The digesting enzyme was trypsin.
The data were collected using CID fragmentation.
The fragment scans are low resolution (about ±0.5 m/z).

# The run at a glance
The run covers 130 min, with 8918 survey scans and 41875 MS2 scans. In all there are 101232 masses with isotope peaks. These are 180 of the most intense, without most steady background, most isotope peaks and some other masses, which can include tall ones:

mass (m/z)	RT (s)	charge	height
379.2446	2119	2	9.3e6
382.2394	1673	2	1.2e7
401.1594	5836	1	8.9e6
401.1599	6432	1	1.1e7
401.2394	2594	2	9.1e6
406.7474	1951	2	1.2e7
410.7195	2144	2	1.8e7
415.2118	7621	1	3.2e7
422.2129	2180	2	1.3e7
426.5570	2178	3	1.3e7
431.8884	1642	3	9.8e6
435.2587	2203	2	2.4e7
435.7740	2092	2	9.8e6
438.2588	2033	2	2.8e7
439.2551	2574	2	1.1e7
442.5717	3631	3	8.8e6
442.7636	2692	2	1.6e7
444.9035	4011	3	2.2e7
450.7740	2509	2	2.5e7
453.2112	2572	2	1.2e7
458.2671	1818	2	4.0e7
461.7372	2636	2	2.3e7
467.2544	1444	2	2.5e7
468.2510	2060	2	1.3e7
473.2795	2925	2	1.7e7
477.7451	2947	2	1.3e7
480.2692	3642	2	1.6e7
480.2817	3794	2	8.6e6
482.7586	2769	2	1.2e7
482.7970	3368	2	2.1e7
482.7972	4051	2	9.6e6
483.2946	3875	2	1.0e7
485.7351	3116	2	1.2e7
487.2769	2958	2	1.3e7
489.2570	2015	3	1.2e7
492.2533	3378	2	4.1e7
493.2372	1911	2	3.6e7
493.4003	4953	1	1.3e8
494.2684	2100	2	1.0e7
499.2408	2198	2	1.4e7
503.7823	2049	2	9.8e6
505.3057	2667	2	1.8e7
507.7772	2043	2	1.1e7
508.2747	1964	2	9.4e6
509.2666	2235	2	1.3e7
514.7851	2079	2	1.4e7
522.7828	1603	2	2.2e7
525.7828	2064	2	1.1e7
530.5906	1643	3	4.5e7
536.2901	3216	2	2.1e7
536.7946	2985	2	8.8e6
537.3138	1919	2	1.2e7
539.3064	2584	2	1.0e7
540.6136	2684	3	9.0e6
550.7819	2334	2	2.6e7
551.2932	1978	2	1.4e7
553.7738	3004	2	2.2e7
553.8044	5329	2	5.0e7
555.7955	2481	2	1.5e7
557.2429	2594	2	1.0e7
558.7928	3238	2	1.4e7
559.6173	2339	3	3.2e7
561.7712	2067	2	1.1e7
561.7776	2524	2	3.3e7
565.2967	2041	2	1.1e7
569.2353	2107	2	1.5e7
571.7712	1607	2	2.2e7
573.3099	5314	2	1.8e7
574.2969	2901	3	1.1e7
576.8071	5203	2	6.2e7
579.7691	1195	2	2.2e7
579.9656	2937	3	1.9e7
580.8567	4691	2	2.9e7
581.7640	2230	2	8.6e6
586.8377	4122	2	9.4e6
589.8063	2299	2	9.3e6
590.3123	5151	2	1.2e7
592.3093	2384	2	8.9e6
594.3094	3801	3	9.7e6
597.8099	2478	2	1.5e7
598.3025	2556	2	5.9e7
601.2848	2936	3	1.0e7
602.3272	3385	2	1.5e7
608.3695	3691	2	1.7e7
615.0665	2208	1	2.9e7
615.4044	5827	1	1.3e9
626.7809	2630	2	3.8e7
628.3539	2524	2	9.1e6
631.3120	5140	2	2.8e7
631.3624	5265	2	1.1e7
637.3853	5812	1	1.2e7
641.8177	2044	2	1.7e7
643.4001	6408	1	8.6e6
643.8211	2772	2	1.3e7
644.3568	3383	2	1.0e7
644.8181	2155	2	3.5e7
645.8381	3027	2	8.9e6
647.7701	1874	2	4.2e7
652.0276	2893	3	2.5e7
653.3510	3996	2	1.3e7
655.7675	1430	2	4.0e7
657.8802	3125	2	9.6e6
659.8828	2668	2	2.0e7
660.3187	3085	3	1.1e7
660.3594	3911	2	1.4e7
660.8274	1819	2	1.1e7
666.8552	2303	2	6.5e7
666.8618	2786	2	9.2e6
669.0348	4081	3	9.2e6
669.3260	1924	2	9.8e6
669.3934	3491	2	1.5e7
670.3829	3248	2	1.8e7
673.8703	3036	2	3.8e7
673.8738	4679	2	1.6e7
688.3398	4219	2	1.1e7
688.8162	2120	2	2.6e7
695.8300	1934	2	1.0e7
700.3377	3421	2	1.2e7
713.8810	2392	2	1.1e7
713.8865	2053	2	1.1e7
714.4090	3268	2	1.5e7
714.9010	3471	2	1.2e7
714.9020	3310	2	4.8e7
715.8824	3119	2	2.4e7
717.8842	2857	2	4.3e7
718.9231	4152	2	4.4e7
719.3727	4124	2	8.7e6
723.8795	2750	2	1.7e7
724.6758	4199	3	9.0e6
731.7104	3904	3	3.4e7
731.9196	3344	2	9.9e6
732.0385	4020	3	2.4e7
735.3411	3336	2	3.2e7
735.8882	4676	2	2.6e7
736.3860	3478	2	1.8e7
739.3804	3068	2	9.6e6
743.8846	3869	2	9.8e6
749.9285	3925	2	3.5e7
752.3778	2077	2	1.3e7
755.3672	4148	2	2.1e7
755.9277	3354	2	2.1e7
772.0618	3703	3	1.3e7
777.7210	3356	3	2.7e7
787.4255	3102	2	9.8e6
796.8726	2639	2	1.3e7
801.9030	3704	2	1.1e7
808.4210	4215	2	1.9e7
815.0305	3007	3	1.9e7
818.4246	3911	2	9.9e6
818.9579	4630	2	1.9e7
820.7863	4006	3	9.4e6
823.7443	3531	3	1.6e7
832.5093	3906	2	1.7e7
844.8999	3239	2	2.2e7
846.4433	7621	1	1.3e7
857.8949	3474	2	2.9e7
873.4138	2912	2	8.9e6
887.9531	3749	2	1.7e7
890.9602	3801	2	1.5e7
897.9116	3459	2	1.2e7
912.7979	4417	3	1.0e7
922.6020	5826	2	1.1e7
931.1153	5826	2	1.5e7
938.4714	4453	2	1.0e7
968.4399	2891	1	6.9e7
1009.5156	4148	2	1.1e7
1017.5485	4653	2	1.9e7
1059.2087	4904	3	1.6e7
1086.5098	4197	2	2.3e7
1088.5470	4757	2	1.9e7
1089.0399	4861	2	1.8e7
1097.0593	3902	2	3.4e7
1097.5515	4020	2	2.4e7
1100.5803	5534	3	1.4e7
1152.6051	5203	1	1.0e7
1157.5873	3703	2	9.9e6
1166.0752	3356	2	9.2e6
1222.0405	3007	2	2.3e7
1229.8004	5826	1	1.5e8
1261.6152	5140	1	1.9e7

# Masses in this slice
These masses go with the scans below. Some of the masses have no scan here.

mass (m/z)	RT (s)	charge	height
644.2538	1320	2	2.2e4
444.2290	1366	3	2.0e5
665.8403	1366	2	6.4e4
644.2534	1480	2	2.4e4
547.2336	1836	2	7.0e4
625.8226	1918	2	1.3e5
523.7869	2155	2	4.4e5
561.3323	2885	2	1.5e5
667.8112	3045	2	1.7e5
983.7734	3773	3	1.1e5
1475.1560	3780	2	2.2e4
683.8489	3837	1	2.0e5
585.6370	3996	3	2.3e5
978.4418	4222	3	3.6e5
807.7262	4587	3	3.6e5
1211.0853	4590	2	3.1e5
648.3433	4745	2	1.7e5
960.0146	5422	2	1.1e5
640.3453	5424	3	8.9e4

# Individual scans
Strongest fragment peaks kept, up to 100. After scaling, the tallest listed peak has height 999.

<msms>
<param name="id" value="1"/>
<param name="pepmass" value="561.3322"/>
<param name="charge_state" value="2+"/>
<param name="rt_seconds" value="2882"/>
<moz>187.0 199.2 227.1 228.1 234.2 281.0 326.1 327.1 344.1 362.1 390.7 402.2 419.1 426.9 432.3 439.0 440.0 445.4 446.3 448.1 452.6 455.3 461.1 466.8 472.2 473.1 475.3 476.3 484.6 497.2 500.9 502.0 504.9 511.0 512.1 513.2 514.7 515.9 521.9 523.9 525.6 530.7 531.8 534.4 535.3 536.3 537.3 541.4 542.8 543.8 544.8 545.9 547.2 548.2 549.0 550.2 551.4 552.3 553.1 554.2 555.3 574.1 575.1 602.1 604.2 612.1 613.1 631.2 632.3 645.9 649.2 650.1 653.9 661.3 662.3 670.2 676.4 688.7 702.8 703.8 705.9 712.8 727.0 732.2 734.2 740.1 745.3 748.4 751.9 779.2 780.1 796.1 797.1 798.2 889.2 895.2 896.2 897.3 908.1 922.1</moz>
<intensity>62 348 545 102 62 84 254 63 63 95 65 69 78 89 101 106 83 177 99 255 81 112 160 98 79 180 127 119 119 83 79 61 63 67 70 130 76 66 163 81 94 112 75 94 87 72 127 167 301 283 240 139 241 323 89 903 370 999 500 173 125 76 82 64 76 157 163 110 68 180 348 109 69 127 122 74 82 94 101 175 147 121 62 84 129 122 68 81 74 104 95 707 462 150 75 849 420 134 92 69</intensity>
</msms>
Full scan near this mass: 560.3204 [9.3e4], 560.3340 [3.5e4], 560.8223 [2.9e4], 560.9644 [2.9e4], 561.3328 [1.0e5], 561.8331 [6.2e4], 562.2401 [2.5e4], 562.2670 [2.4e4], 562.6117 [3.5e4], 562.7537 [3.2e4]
Interpreted peaks:
y3	362.1
y4	461.1
y5	548.2
y6	649.2
y7	796.1
y8	895.2
y8 2+	448.1
b2	227.1
b3	326.1
b4	473.1
b5	574.1
b6	661.3
y3-H2O	344.1
y6-H2O	631.2
a2	199.2
prec-H2O 2+	552.3
y5 13C	549.0
y6 13C	650.1
y7 13C	797.1
y8 13C	896.2
Ranking:
1) LLVFTSVQSK: secure

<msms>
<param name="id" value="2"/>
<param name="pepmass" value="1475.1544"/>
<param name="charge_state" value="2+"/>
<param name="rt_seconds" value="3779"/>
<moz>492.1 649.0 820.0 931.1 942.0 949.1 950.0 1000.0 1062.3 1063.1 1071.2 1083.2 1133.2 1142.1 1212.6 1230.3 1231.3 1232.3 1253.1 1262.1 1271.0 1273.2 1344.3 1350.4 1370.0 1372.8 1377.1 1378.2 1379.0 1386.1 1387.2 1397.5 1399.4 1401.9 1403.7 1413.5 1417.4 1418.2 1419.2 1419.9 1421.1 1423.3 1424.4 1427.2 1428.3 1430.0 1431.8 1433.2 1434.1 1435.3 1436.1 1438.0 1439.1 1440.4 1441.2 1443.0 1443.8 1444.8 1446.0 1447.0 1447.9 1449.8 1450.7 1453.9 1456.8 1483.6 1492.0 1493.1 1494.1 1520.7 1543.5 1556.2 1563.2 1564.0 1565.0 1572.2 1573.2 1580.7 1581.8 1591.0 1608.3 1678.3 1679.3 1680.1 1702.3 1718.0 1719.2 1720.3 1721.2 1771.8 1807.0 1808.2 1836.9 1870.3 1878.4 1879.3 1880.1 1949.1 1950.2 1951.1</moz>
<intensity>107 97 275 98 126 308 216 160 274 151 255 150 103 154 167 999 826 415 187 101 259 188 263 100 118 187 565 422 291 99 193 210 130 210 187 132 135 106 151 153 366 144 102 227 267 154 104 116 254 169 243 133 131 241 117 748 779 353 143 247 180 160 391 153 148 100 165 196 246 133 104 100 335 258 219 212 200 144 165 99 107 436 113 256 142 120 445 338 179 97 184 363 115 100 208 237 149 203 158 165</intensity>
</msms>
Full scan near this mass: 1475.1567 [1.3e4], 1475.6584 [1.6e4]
Interpreted peaks:
y4	492.1
y8	820.0
y9	949.1
y10	1062.3
y11	1133.2
y12	1230.3
y13	1377.1
y16	1678.3
y18	1878.4
b10	1071.2
b11	1142.1
b16	1719.2
y9 13C	950.0
y10 13C	1063.1
y12 13C	1231.3
y13 13C	1378.2
y16 13C	1679.3
b16 13C	1720.3
y18 13C	1879.3
Ranking:
1) LGLSIEEEEAAEDADM[Oxidation]PALEEAGAEESK: secure

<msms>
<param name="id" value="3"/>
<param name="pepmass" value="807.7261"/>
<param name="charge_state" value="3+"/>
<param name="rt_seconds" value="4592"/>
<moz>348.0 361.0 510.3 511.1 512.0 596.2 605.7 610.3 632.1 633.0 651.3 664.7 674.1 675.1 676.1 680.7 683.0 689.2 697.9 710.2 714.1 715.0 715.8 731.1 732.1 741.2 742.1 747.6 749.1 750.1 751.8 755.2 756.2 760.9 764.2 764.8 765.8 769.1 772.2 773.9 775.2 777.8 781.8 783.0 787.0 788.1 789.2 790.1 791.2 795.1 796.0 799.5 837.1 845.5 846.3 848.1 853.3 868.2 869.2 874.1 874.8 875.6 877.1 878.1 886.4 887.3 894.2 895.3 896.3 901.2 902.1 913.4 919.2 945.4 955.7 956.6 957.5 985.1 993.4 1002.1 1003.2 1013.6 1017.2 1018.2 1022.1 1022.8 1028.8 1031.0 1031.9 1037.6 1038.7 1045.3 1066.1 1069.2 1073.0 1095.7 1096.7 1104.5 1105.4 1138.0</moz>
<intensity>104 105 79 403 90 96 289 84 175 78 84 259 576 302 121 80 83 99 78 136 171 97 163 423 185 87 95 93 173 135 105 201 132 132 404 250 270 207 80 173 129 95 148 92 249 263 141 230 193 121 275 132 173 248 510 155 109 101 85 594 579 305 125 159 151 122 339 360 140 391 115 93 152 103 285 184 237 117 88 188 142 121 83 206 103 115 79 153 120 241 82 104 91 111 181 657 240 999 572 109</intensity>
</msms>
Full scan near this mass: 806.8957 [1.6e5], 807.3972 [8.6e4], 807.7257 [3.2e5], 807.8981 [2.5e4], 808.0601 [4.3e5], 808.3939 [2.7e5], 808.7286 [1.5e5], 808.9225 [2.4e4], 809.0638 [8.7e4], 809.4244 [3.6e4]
Interpreted peaks:
y4	348.0
y5	511.1
y6	674.1
y7	787.0
y8	901.2
y12 2+	651.3
y13 2+	715.8
y14 2+	764.2
y15 2+	846.3
y16 2+	895.3
y19 2+	1031.0
y20 2+	1104.5
b3	361.0
b6	632.1
b7	731.1
b8	894.2
b11 2+	610.3
b13 2+	710.2
b14 2+	760.9
b16 2+	874.1
b18 2+	1037.6
b19 2+	1066.1
b21 2+	1138.0
y9 or y18 2+	1002.1
y5 13C	512.0
b6 13C	633.0
y6 13C	675.1
b7 13C	732.1
y8 13C	902.1
Ranking:
1) NVFGDVVYPEVEATNLYYGGSK: secure

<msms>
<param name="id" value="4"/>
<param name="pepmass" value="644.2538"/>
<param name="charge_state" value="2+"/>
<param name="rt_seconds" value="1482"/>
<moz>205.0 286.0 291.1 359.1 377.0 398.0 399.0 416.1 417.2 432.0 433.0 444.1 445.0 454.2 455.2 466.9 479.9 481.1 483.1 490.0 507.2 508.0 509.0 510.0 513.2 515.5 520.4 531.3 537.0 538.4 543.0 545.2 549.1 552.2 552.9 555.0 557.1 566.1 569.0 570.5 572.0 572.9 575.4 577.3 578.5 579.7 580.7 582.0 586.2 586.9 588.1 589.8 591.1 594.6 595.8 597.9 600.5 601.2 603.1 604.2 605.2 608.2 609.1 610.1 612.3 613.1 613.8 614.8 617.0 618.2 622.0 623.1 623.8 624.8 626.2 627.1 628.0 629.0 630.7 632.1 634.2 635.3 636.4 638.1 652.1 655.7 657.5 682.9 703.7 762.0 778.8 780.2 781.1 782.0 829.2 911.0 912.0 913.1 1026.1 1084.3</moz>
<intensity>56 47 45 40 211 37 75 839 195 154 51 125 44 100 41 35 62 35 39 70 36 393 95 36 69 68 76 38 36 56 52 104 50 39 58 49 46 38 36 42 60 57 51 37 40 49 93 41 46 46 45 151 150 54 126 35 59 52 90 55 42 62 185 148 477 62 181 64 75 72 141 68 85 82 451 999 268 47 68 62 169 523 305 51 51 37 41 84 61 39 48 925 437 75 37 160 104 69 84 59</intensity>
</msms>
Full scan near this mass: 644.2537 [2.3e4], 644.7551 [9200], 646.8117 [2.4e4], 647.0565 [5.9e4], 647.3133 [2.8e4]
Interpreted peaks:
y3	291.1
y4	454.2
y5	569.0
y6	626.2
y8	780.2
b2	205.0
b4	377.0
b5	508.0
b11	1084.3
y6-H2O	608.2
y6-NH3	609.1
b5-H2O	490.0
prec-H2O 2+	635.3
y4 13C	455.2
b5 13C	509.0
y8 13C	781.1
Ranking:
1) M[Oxidation]GGDMPGGDYSGK: secure

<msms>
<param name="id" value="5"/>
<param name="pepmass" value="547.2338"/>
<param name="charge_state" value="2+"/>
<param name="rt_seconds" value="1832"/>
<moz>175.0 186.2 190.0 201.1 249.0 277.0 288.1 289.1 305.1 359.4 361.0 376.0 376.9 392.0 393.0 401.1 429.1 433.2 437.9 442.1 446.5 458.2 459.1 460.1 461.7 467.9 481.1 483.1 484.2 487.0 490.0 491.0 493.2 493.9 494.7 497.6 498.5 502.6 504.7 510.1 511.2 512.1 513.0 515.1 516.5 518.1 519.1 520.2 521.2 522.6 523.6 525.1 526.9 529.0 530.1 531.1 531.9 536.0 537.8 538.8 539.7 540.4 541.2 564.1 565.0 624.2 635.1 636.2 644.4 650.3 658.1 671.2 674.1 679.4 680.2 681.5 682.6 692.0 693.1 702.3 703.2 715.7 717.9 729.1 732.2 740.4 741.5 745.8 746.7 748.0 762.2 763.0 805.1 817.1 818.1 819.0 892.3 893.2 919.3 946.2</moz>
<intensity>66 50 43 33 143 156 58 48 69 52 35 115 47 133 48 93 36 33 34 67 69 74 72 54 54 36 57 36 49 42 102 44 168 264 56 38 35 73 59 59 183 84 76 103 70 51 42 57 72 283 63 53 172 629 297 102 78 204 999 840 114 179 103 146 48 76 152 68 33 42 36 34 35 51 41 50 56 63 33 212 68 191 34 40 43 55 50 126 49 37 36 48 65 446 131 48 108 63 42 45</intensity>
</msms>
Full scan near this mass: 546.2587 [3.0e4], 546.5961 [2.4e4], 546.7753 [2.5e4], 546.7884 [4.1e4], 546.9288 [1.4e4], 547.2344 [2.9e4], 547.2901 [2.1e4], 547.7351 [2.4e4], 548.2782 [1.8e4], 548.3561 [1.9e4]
Interpreted peaks:
y1	175.0
y3	376.0
y5	702.3
y6	817.1
b2	277.0
b3	392.0
b6	805.1
b7	919.3
y4-H2O	521.2
a2	249.0
prec-H2O 2+	537.8
b3 13C	393.0
y5 13C	703.2
y6 13C	818.1
Ranking:
1) FEDYYSNR: secure

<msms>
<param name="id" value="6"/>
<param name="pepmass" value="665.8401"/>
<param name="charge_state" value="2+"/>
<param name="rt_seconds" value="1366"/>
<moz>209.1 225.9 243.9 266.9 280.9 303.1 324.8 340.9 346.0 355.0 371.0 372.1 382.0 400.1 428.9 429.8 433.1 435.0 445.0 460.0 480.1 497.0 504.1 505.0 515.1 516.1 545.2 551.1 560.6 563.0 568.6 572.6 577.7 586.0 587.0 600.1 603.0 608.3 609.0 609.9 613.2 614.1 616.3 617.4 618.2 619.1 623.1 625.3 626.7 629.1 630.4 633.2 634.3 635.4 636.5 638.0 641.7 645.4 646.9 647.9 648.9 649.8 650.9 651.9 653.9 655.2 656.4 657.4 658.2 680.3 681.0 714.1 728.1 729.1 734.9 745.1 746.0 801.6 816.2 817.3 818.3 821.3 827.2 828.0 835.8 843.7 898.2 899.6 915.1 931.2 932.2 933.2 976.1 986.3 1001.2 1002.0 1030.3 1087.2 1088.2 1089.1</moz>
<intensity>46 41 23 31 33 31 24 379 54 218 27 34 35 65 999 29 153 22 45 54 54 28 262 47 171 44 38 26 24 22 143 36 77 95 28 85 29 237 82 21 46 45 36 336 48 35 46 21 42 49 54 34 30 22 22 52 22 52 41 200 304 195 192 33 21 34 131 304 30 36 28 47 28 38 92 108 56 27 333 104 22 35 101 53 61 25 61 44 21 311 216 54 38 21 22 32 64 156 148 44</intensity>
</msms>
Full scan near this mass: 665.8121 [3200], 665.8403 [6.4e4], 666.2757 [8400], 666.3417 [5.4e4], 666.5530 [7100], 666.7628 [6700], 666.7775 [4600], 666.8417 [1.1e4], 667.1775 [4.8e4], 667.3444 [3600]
Interpreted peaks:
y4	346.0
y5	433.1
y6	504.1
y7	617.4
y8	745.1
y9	816.2
y10	931.2
y11	1030.3
y12	1087.2
y13 2+	608.3
b2	243.9
b5	515.1
b6	586.0
b7	714.1
b8	827.2
b9	898.2
y7-NH3	600.1
y8-NH3	728.1
b2-H2O	225.9
b4-H2O	382.0
b5-H2O	497.0
prec-H2O 2+	656.4
y6 13C	505.0
b5 13C	516.1
b6 13C	587.0
y7 13C	618.2
y8 13C	746.0
y9 13C	817.3
b8 13C	828.0
y10 13C	932.2
Ranking:
1) DKGVDAQIASGGGR: secure

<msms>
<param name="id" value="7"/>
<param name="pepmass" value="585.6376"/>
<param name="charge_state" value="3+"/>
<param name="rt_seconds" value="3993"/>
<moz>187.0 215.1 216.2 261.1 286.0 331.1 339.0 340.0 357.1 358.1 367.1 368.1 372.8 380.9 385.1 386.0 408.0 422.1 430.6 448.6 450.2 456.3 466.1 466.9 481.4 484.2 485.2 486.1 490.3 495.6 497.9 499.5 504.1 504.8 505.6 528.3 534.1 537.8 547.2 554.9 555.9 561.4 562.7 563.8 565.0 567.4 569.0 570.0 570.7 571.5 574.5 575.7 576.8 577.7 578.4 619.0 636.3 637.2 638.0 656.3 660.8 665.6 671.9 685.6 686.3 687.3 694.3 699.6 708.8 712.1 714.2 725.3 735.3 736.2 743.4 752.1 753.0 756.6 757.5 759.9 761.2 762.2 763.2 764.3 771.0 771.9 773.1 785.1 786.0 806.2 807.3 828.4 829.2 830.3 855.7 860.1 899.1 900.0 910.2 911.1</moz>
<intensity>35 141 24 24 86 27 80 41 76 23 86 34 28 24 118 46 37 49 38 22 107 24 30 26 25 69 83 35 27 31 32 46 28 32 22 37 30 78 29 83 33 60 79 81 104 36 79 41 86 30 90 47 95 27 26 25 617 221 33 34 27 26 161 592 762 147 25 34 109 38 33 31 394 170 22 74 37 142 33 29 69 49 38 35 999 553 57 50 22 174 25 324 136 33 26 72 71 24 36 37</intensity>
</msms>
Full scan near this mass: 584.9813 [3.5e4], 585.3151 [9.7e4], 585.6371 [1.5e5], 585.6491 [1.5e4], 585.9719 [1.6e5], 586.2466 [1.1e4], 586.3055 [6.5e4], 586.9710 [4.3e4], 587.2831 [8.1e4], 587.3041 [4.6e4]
Interpreted peaks: none
Ranking: not identified

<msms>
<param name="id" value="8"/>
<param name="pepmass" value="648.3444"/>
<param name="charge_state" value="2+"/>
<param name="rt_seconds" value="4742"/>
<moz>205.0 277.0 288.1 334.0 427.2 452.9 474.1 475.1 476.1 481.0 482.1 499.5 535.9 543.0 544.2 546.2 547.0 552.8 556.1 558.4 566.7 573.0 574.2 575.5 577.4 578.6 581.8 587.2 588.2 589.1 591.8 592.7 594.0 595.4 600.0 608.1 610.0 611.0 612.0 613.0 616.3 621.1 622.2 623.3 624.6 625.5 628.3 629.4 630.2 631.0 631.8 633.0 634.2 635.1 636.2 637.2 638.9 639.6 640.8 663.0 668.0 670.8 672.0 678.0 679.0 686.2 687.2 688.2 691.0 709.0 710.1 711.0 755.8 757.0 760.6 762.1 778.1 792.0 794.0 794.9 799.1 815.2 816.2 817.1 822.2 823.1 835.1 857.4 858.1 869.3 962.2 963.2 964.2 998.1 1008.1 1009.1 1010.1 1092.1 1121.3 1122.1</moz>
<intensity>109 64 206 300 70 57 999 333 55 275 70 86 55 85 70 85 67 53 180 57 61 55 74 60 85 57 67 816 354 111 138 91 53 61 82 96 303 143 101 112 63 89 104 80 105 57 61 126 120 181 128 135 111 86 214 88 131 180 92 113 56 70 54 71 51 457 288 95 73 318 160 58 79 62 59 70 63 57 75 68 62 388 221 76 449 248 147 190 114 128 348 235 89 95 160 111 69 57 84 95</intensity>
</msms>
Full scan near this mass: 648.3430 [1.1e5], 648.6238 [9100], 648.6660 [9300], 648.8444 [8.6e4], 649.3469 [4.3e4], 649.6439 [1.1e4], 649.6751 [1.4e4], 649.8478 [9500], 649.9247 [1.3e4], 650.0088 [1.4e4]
Interpreted peaks:
y2	288.1
y3	474.1
y4	587.2
y5	686.2
y6	815.2
y7	962.2
y8 2+	546.2
b2	205.0
b3	334.0
b4	481.0
b5	610.0
b6	709.0
b7	822.2
b8	1008.1
b9	1121.3
b6-H2O	691.0
a4	452.9
y3 13C	475.1
b4 13C	482.1
y4 13C	588.2
b5 13C	611.0
b6 13C	710.1
y6 13C	816.2
b7 13C	823.1
y7 13C	963.2
b8 13C	1009.1
Ranking:
1) FGEFEVIWLR: secure

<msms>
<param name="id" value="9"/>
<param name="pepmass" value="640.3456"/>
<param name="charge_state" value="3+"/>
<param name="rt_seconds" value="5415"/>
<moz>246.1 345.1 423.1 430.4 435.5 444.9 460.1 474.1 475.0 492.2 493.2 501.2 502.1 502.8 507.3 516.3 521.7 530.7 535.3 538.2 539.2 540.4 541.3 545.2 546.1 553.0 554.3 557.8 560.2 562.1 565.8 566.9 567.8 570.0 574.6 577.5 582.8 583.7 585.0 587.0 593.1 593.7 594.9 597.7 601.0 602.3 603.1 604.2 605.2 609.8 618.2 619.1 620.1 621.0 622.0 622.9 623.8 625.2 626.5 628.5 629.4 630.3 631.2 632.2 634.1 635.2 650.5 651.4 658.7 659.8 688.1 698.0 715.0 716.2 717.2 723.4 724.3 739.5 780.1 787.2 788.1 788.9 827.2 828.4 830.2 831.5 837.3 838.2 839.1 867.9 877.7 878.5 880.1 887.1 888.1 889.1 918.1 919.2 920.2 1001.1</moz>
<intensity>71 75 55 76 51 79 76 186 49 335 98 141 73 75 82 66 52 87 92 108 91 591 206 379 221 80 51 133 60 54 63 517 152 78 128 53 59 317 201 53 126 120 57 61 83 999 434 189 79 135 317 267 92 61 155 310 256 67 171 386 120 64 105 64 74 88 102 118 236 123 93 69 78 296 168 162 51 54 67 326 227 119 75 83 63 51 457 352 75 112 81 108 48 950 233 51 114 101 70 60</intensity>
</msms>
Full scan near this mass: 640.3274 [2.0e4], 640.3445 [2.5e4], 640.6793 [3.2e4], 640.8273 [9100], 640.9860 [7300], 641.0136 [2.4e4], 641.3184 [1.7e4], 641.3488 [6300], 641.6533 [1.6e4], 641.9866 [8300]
Interpreted peaks:
y2	246.1
y3	345.1
y4	474.1
y5	603.1
y9 2+	516.3
b9 2+	501.2
b12 2+	658.7
b13 2+	723.4
b15 2+	837.3
b16 2+	887.1
b9-H2O 2+	492.2
b10-H2O 2+ or y10-H2O 2+	557.8
y10 2+ or b10 2+	566.9
y11 2+ or b11 2+	602.3
y6 or b6	716.2
y7 or b7	787.2
y4 13C	475.0
y5 13C	604.2
Ranking:
1) QLDYVPATIMALEEVVK: secure

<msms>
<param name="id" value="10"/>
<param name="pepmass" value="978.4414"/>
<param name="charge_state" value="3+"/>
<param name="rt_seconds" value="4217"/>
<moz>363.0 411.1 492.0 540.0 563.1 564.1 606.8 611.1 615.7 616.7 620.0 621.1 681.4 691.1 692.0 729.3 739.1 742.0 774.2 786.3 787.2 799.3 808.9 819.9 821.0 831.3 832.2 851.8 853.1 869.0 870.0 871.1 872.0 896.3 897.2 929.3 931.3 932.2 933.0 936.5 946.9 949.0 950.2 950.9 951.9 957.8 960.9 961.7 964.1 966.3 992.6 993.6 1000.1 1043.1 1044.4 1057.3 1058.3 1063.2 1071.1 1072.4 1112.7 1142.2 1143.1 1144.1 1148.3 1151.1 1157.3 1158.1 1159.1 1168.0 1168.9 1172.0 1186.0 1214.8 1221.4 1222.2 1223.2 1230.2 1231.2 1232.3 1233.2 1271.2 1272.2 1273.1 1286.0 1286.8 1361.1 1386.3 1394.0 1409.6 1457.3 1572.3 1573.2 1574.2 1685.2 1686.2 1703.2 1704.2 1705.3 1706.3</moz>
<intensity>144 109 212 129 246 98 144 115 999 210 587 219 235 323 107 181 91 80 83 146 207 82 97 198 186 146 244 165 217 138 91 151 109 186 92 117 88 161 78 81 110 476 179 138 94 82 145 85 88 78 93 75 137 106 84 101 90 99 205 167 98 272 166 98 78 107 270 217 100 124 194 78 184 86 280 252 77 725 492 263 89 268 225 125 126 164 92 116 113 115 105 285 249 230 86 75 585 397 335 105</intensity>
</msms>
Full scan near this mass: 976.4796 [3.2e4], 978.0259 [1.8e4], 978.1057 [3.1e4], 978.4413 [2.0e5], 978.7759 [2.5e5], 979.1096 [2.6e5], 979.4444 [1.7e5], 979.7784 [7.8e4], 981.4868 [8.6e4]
Against scan 2, the neutral mass is about 15.99 Da lighter. Recurring here: scan 2's b10, b11, y4, y8, y9 and y12.
Interpreted peaks:
y3	363.0
y4	492.0
y5	563.1
y6	620.0
y7	691.1
y8	819.9
y9	949.0
y12	1230.2
y12 2+	615.7
y15 2+	774.2
y17 2+	896.3
b7	742.0
b8	871.1
b9	1000.1
b10	1071.1
b11	1142.2
b12	1271.2
b13	1386.3
b14	1457.3
b14 2+	729.3
b15	1572.3
b19 2+	992.6
b20 2+	1057.3
b22 2+	1157.3
b23 2+	1186.0
b24 2+	1221.4
b25 2+	1286.0
b27 2+	1394.0
b8-H2O	853.1
b22-H2O 2+	1148.3
y5 13C	564.1
y6 13C	621.1
y7 13C	692.0
b8 13C	872.0
y9 13C	950.2
b11 13C	1143.1
y12 13C	1231.2
b12 13C	1272.2
b15 13C	1573.2
Ranking:
1) LGLSIEEEEAAEDADMPALEEAGAEESK: secure

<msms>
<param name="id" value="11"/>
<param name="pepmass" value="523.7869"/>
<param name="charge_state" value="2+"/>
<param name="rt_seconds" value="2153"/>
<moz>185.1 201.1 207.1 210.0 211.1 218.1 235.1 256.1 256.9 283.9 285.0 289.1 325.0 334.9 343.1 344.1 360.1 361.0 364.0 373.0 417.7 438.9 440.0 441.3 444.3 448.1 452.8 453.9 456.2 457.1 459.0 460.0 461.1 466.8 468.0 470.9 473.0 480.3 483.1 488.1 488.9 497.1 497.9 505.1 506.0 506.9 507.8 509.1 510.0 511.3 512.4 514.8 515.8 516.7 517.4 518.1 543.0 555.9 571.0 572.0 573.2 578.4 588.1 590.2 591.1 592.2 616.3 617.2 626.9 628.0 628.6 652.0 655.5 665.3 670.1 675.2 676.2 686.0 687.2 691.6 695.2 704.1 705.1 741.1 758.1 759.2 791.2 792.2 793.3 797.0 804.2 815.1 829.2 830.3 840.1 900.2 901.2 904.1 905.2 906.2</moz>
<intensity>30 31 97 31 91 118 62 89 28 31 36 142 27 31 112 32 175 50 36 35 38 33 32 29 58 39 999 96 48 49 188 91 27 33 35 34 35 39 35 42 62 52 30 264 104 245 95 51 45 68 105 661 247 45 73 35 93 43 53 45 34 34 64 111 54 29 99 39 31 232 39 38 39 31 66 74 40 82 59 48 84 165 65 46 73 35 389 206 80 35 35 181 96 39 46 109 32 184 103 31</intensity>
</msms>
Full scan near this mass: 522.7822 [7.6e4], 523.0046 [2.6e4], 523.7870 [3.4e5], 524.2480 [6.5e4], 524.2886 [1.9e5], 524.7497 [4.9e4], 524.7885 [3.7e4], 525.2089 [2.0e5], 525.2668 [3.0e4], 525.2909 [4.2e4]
Interpreted peaks:
y3	289.1
y4	360.1
y5	459.0
y6	590.2
y7	704.1
y8	791.2
y9 2+	452.8
b3	256.1
b4	343.1
b5	457.1
b6	588.1
b9	829.2
b10	900.2
b4-H2O	325.0
b6-NH3	571.0
b7-NH3	670.1
prec-H2O 2+	514.8
y4 13C	361.0
y6 13C	591.1
y7 13C	705.1
y8 13C	792.2
b9 13C	830.3
b10 13C	901.2
Ranking:
1) AALSNMVAAAK: secure

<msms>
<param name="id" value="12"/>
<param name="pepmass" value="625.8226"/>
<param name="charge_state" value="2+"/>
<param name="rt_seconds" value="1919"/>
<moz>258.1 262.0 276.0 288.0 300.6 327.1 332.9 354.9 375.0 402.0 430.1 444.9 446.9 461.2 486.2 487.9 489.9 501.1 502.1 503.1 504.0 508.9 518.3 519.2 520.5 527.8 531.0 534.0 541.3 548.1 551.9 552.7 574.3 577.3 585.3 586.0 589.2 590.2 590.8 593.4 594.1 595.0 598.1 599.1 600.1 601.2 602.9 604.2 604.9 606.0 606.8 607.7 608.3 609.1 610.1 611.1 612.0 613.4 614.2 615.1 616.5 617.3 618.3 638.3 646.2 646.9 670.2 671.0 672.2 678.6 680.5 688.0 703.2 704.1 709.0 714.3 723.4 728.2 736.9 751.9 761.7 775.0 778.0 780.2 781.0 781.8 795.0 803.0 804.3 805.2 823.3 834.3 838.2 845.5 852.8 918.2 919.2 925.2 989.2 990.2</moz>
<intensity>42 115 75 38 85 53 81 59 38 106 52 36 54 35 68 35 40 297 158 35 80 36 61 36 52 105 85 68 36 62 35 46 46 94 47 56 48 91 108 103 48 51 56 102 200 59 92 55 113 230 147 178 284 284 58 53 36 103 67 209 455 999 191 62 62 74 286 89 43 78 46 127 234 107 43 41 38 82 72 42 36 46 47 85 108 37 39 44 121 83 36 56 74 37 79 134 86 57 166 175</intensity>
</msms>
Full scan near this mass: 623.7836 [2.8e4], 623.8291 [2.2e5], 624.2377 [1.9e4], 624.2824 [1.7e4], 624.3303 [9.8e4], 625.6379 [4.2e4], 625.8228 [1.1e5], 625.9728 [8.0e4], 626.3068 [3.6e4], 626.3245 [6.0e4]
Interpreted peaks:
y2	276.0
y3	375.0
y5	589.2
y6	646.2
y7	703.2
y8	804.3
y9	918.2
y10	989.2
b2	262.0
b3	332.9
b4	446.9
b5	548.1
b6	604.9
b4-NH3	430.1
b5-NH3	531.0
prec-H2O 2+	616.5
y7 13C	704.1
y9 13C	919.2
Ranking:
1) FNANTGGTLVEK: secure

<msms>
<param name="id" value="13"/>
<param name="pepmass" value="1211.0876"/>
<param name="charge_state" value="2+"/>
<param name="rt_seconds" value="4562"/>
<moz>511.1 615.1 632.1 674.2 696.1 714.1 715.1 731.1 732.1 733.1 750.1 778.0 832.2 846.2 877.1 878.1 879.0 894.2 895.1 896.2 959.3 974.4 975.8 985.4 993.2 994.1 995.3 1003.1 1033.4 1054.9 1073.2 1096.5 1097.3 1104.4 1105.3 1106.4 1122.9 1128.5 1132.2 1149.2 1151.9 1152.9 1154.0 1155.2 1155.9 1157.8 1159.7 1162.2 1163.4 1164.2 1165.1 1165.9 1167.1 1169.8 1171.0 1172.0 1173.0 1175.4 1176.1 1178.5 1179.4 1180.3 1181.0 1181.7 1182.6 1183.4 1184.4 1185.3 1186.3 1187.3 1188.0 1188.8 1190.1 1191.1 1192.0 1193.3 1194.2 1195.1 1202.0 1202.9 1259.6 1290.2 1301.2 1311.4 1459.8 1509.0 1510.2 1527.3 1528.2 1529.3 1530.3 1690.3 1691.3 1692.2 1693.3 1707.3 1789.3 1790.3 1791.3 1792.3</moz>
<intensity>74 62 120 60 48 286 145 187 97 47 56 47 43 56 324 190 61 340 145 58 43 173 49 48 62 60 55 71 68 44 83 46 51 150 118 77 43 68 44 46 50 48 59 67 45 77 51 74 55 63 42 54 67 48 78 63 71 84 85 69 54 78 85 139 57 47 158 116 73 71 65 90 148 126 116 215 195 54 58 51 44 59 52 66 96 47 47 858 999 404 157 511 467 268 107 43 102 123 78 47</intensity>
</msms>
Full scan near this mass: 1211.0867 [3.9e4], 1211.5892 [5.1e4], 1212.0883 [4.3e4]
The same neutral mass as scan 3, in a different charge state and at about the same time. Shared peaks include scan 3's b6, b7, b8, y5, y6 and y20 2+.
Interpreted peaks:
y5	511.1
y6	674.2
y10	1073.2
y14	1527.3
y15	1690.3
y20 2+	1104.4
b6	632.1
b7	731.1
b8	894.2
y11-H2O	1184.4
b6-NH3	615.1
b7-NH3	714.1
b8-NH3	877.1
b9-NH3	974.4
b7-NH3 13C	715.1
b7 13C	732.1
b8-NH3 13C	878.1
b8 13C	895.1
y11-H2O 13C	1185.3
y15 13C	1691.3
Ranking:
1) NVFGDVVYPEVEATNLYYGGSK: probable

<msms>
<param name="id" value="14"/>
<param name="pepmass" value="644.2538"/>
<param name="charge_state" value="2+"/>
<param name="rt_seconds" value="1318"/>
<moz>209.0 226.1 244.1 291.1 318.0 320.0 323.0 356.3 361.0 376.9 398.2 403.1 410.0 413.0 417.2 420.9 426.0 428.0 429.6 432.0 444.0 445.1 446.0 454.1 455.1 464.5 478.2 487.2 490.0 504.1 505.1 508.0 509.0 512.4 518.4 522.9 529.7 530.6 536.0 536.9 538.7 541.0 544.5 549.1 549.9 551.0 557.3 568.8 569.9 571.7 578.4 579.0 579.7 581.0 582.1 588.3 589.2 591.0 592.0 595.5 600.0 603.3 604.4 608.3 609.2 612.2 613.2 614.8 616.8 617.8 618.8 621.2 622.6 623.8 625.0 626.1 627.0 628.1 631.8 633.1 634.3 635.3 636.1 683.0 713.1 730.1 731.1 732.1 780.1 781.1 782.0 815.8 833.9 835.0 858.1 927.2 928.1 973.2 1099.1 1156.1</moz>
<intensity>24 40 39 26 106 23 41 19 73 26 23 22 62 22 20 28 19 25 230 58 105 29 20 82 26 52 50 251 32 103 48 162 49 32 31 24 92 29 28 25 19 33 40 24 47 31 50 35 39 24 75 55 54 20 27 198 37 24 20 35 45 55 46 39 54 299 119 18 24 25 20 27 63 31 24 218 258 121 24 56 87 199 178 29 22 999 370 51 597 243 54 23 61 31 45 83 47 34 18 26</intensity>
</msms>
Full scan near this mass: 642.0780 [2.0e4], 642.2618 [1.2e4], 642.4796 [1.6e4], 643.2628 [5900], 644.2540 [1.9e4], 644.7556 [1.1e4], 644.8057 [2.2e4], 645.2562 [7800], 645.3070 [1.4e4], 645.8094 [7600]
The same precursor as scan 4, but 3 min earlier. A modification may sit on another residue here, which would move the fragments between the two sites. Recurring here: scan 4's b5, y3, y4, y6 and y8.
Interpreted peaks:
y3	291.1
y4	454.1
y6	626.1
y8	780.1
y9	927.2
b4	361.0
b5	508.0
b5-H2O	490.0
prec-H2O 2+	635.3
y4 13C	455.1
b5 13C	509.0
y8 13C	781.1
y9 13C	928.1
Ranking:
1) MGGDM[Oxidation]PGGDYSGK: secure

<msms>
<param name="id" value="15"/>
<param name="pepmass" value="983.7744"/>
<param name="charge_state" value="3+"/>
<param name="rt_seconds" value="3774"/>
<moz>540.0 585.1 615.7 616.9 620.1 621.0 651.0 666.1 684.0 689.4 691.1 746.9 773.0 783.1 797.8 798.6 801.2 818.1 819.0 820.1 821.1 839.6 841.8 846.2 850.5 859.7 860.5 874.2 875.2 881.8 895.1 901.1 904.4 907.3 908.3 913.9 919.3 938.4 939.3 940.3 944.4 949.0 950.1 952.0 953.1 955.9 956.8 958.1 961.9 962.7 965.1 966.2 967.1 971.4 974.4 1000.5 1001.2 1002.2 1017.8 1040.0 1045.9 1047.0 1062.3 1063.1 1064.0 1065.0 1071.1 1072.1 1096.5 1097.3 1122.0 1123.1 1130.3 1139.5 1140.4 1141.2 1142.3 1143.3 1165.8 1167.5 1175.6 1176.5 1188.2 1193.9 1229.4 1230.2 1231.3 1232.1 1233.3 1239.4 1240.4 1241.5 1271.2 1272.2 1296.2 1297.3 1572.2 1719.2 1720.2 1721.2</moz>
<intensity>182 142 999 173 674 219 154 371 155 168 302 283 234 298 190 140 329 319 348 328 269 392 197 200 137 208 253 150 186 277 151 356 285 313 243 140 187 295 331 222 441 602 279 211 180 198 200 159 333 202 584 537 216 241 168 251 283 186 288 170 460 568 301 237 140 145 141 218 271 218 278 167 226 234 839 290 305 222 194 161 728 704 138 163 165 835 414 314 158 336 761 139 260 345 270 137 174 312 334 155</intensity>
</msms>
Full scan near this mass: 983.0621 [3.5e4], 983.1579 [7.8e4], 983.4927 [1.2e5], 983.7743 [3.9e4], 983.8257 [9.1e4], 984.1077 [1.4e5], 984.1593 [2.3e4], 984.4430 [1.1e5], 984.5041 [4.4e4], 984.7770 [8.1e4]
The same neutral mass as scan 2, in a different charge state and at about the same time. The peaks in common include scan 2's b10, b11, y9, y10 and y12.
Interpreted peaks:
y6	620.1
y7	691.1
y9	949.0
y10	1062.3
y12	1230.2
y12 2+	615.7
y14 2+	746.9
y16 2+	839.6
y17 2+	904.4
y20 2+	1040.0
b10	1071.1
b11	1142.3
b12	1271.2
b18 2+	944.4
b23 2+	1193.9
b24 2+	1229.4
y6 13C	621.0
y9 13C	950.1
y10 13C	1063.1
b11 13C	1143.3
y12 13C	1231.3
Ranking:
1) LGLSIEEEEAAEDADM[Oxidation]PALEEAGAEESK: secure

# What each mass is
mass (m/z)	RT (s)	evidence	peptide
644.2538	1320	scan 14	MGGDM[Oxidation]PGGDYSGK
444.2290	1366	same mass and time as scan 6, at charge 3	DKGVDAQIASGGGR
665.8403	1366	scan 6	DKGVDAQIASGGGR
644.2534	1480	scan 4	M[Oxidation]GGDMPGGDYSGK
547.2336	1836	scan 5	FEDYYSNR
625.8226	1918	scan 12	FNANTGGTLVEK
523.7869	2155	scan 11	AALSNMVAAAK
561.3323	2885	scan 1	LLVFTSVQSK
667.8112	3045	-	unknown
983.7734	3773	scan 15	LGLSIEEEEAAEDADM[Oxidation]PALEEAGAEESK
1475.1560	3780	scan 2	LGLSIEEEEAAEDADM[Oxidation]PALEEAGAEESK
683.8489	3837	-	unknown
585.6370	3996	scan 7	unknown
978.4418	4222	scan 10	LGLSIEEEEAAEDADMPALEEAGAEESK
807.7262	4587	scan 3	NVFGDVVYPEVEATNLYYGGSK
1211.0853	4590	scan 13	NVFGDVVYPEVEATNLYYGGSK
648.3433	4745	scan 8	FGEFEVIWLR
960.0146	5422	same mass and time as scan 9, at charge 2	QLDYVPATIMALEEVVK
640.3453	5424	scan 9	QLDYVPATIMALEEVVK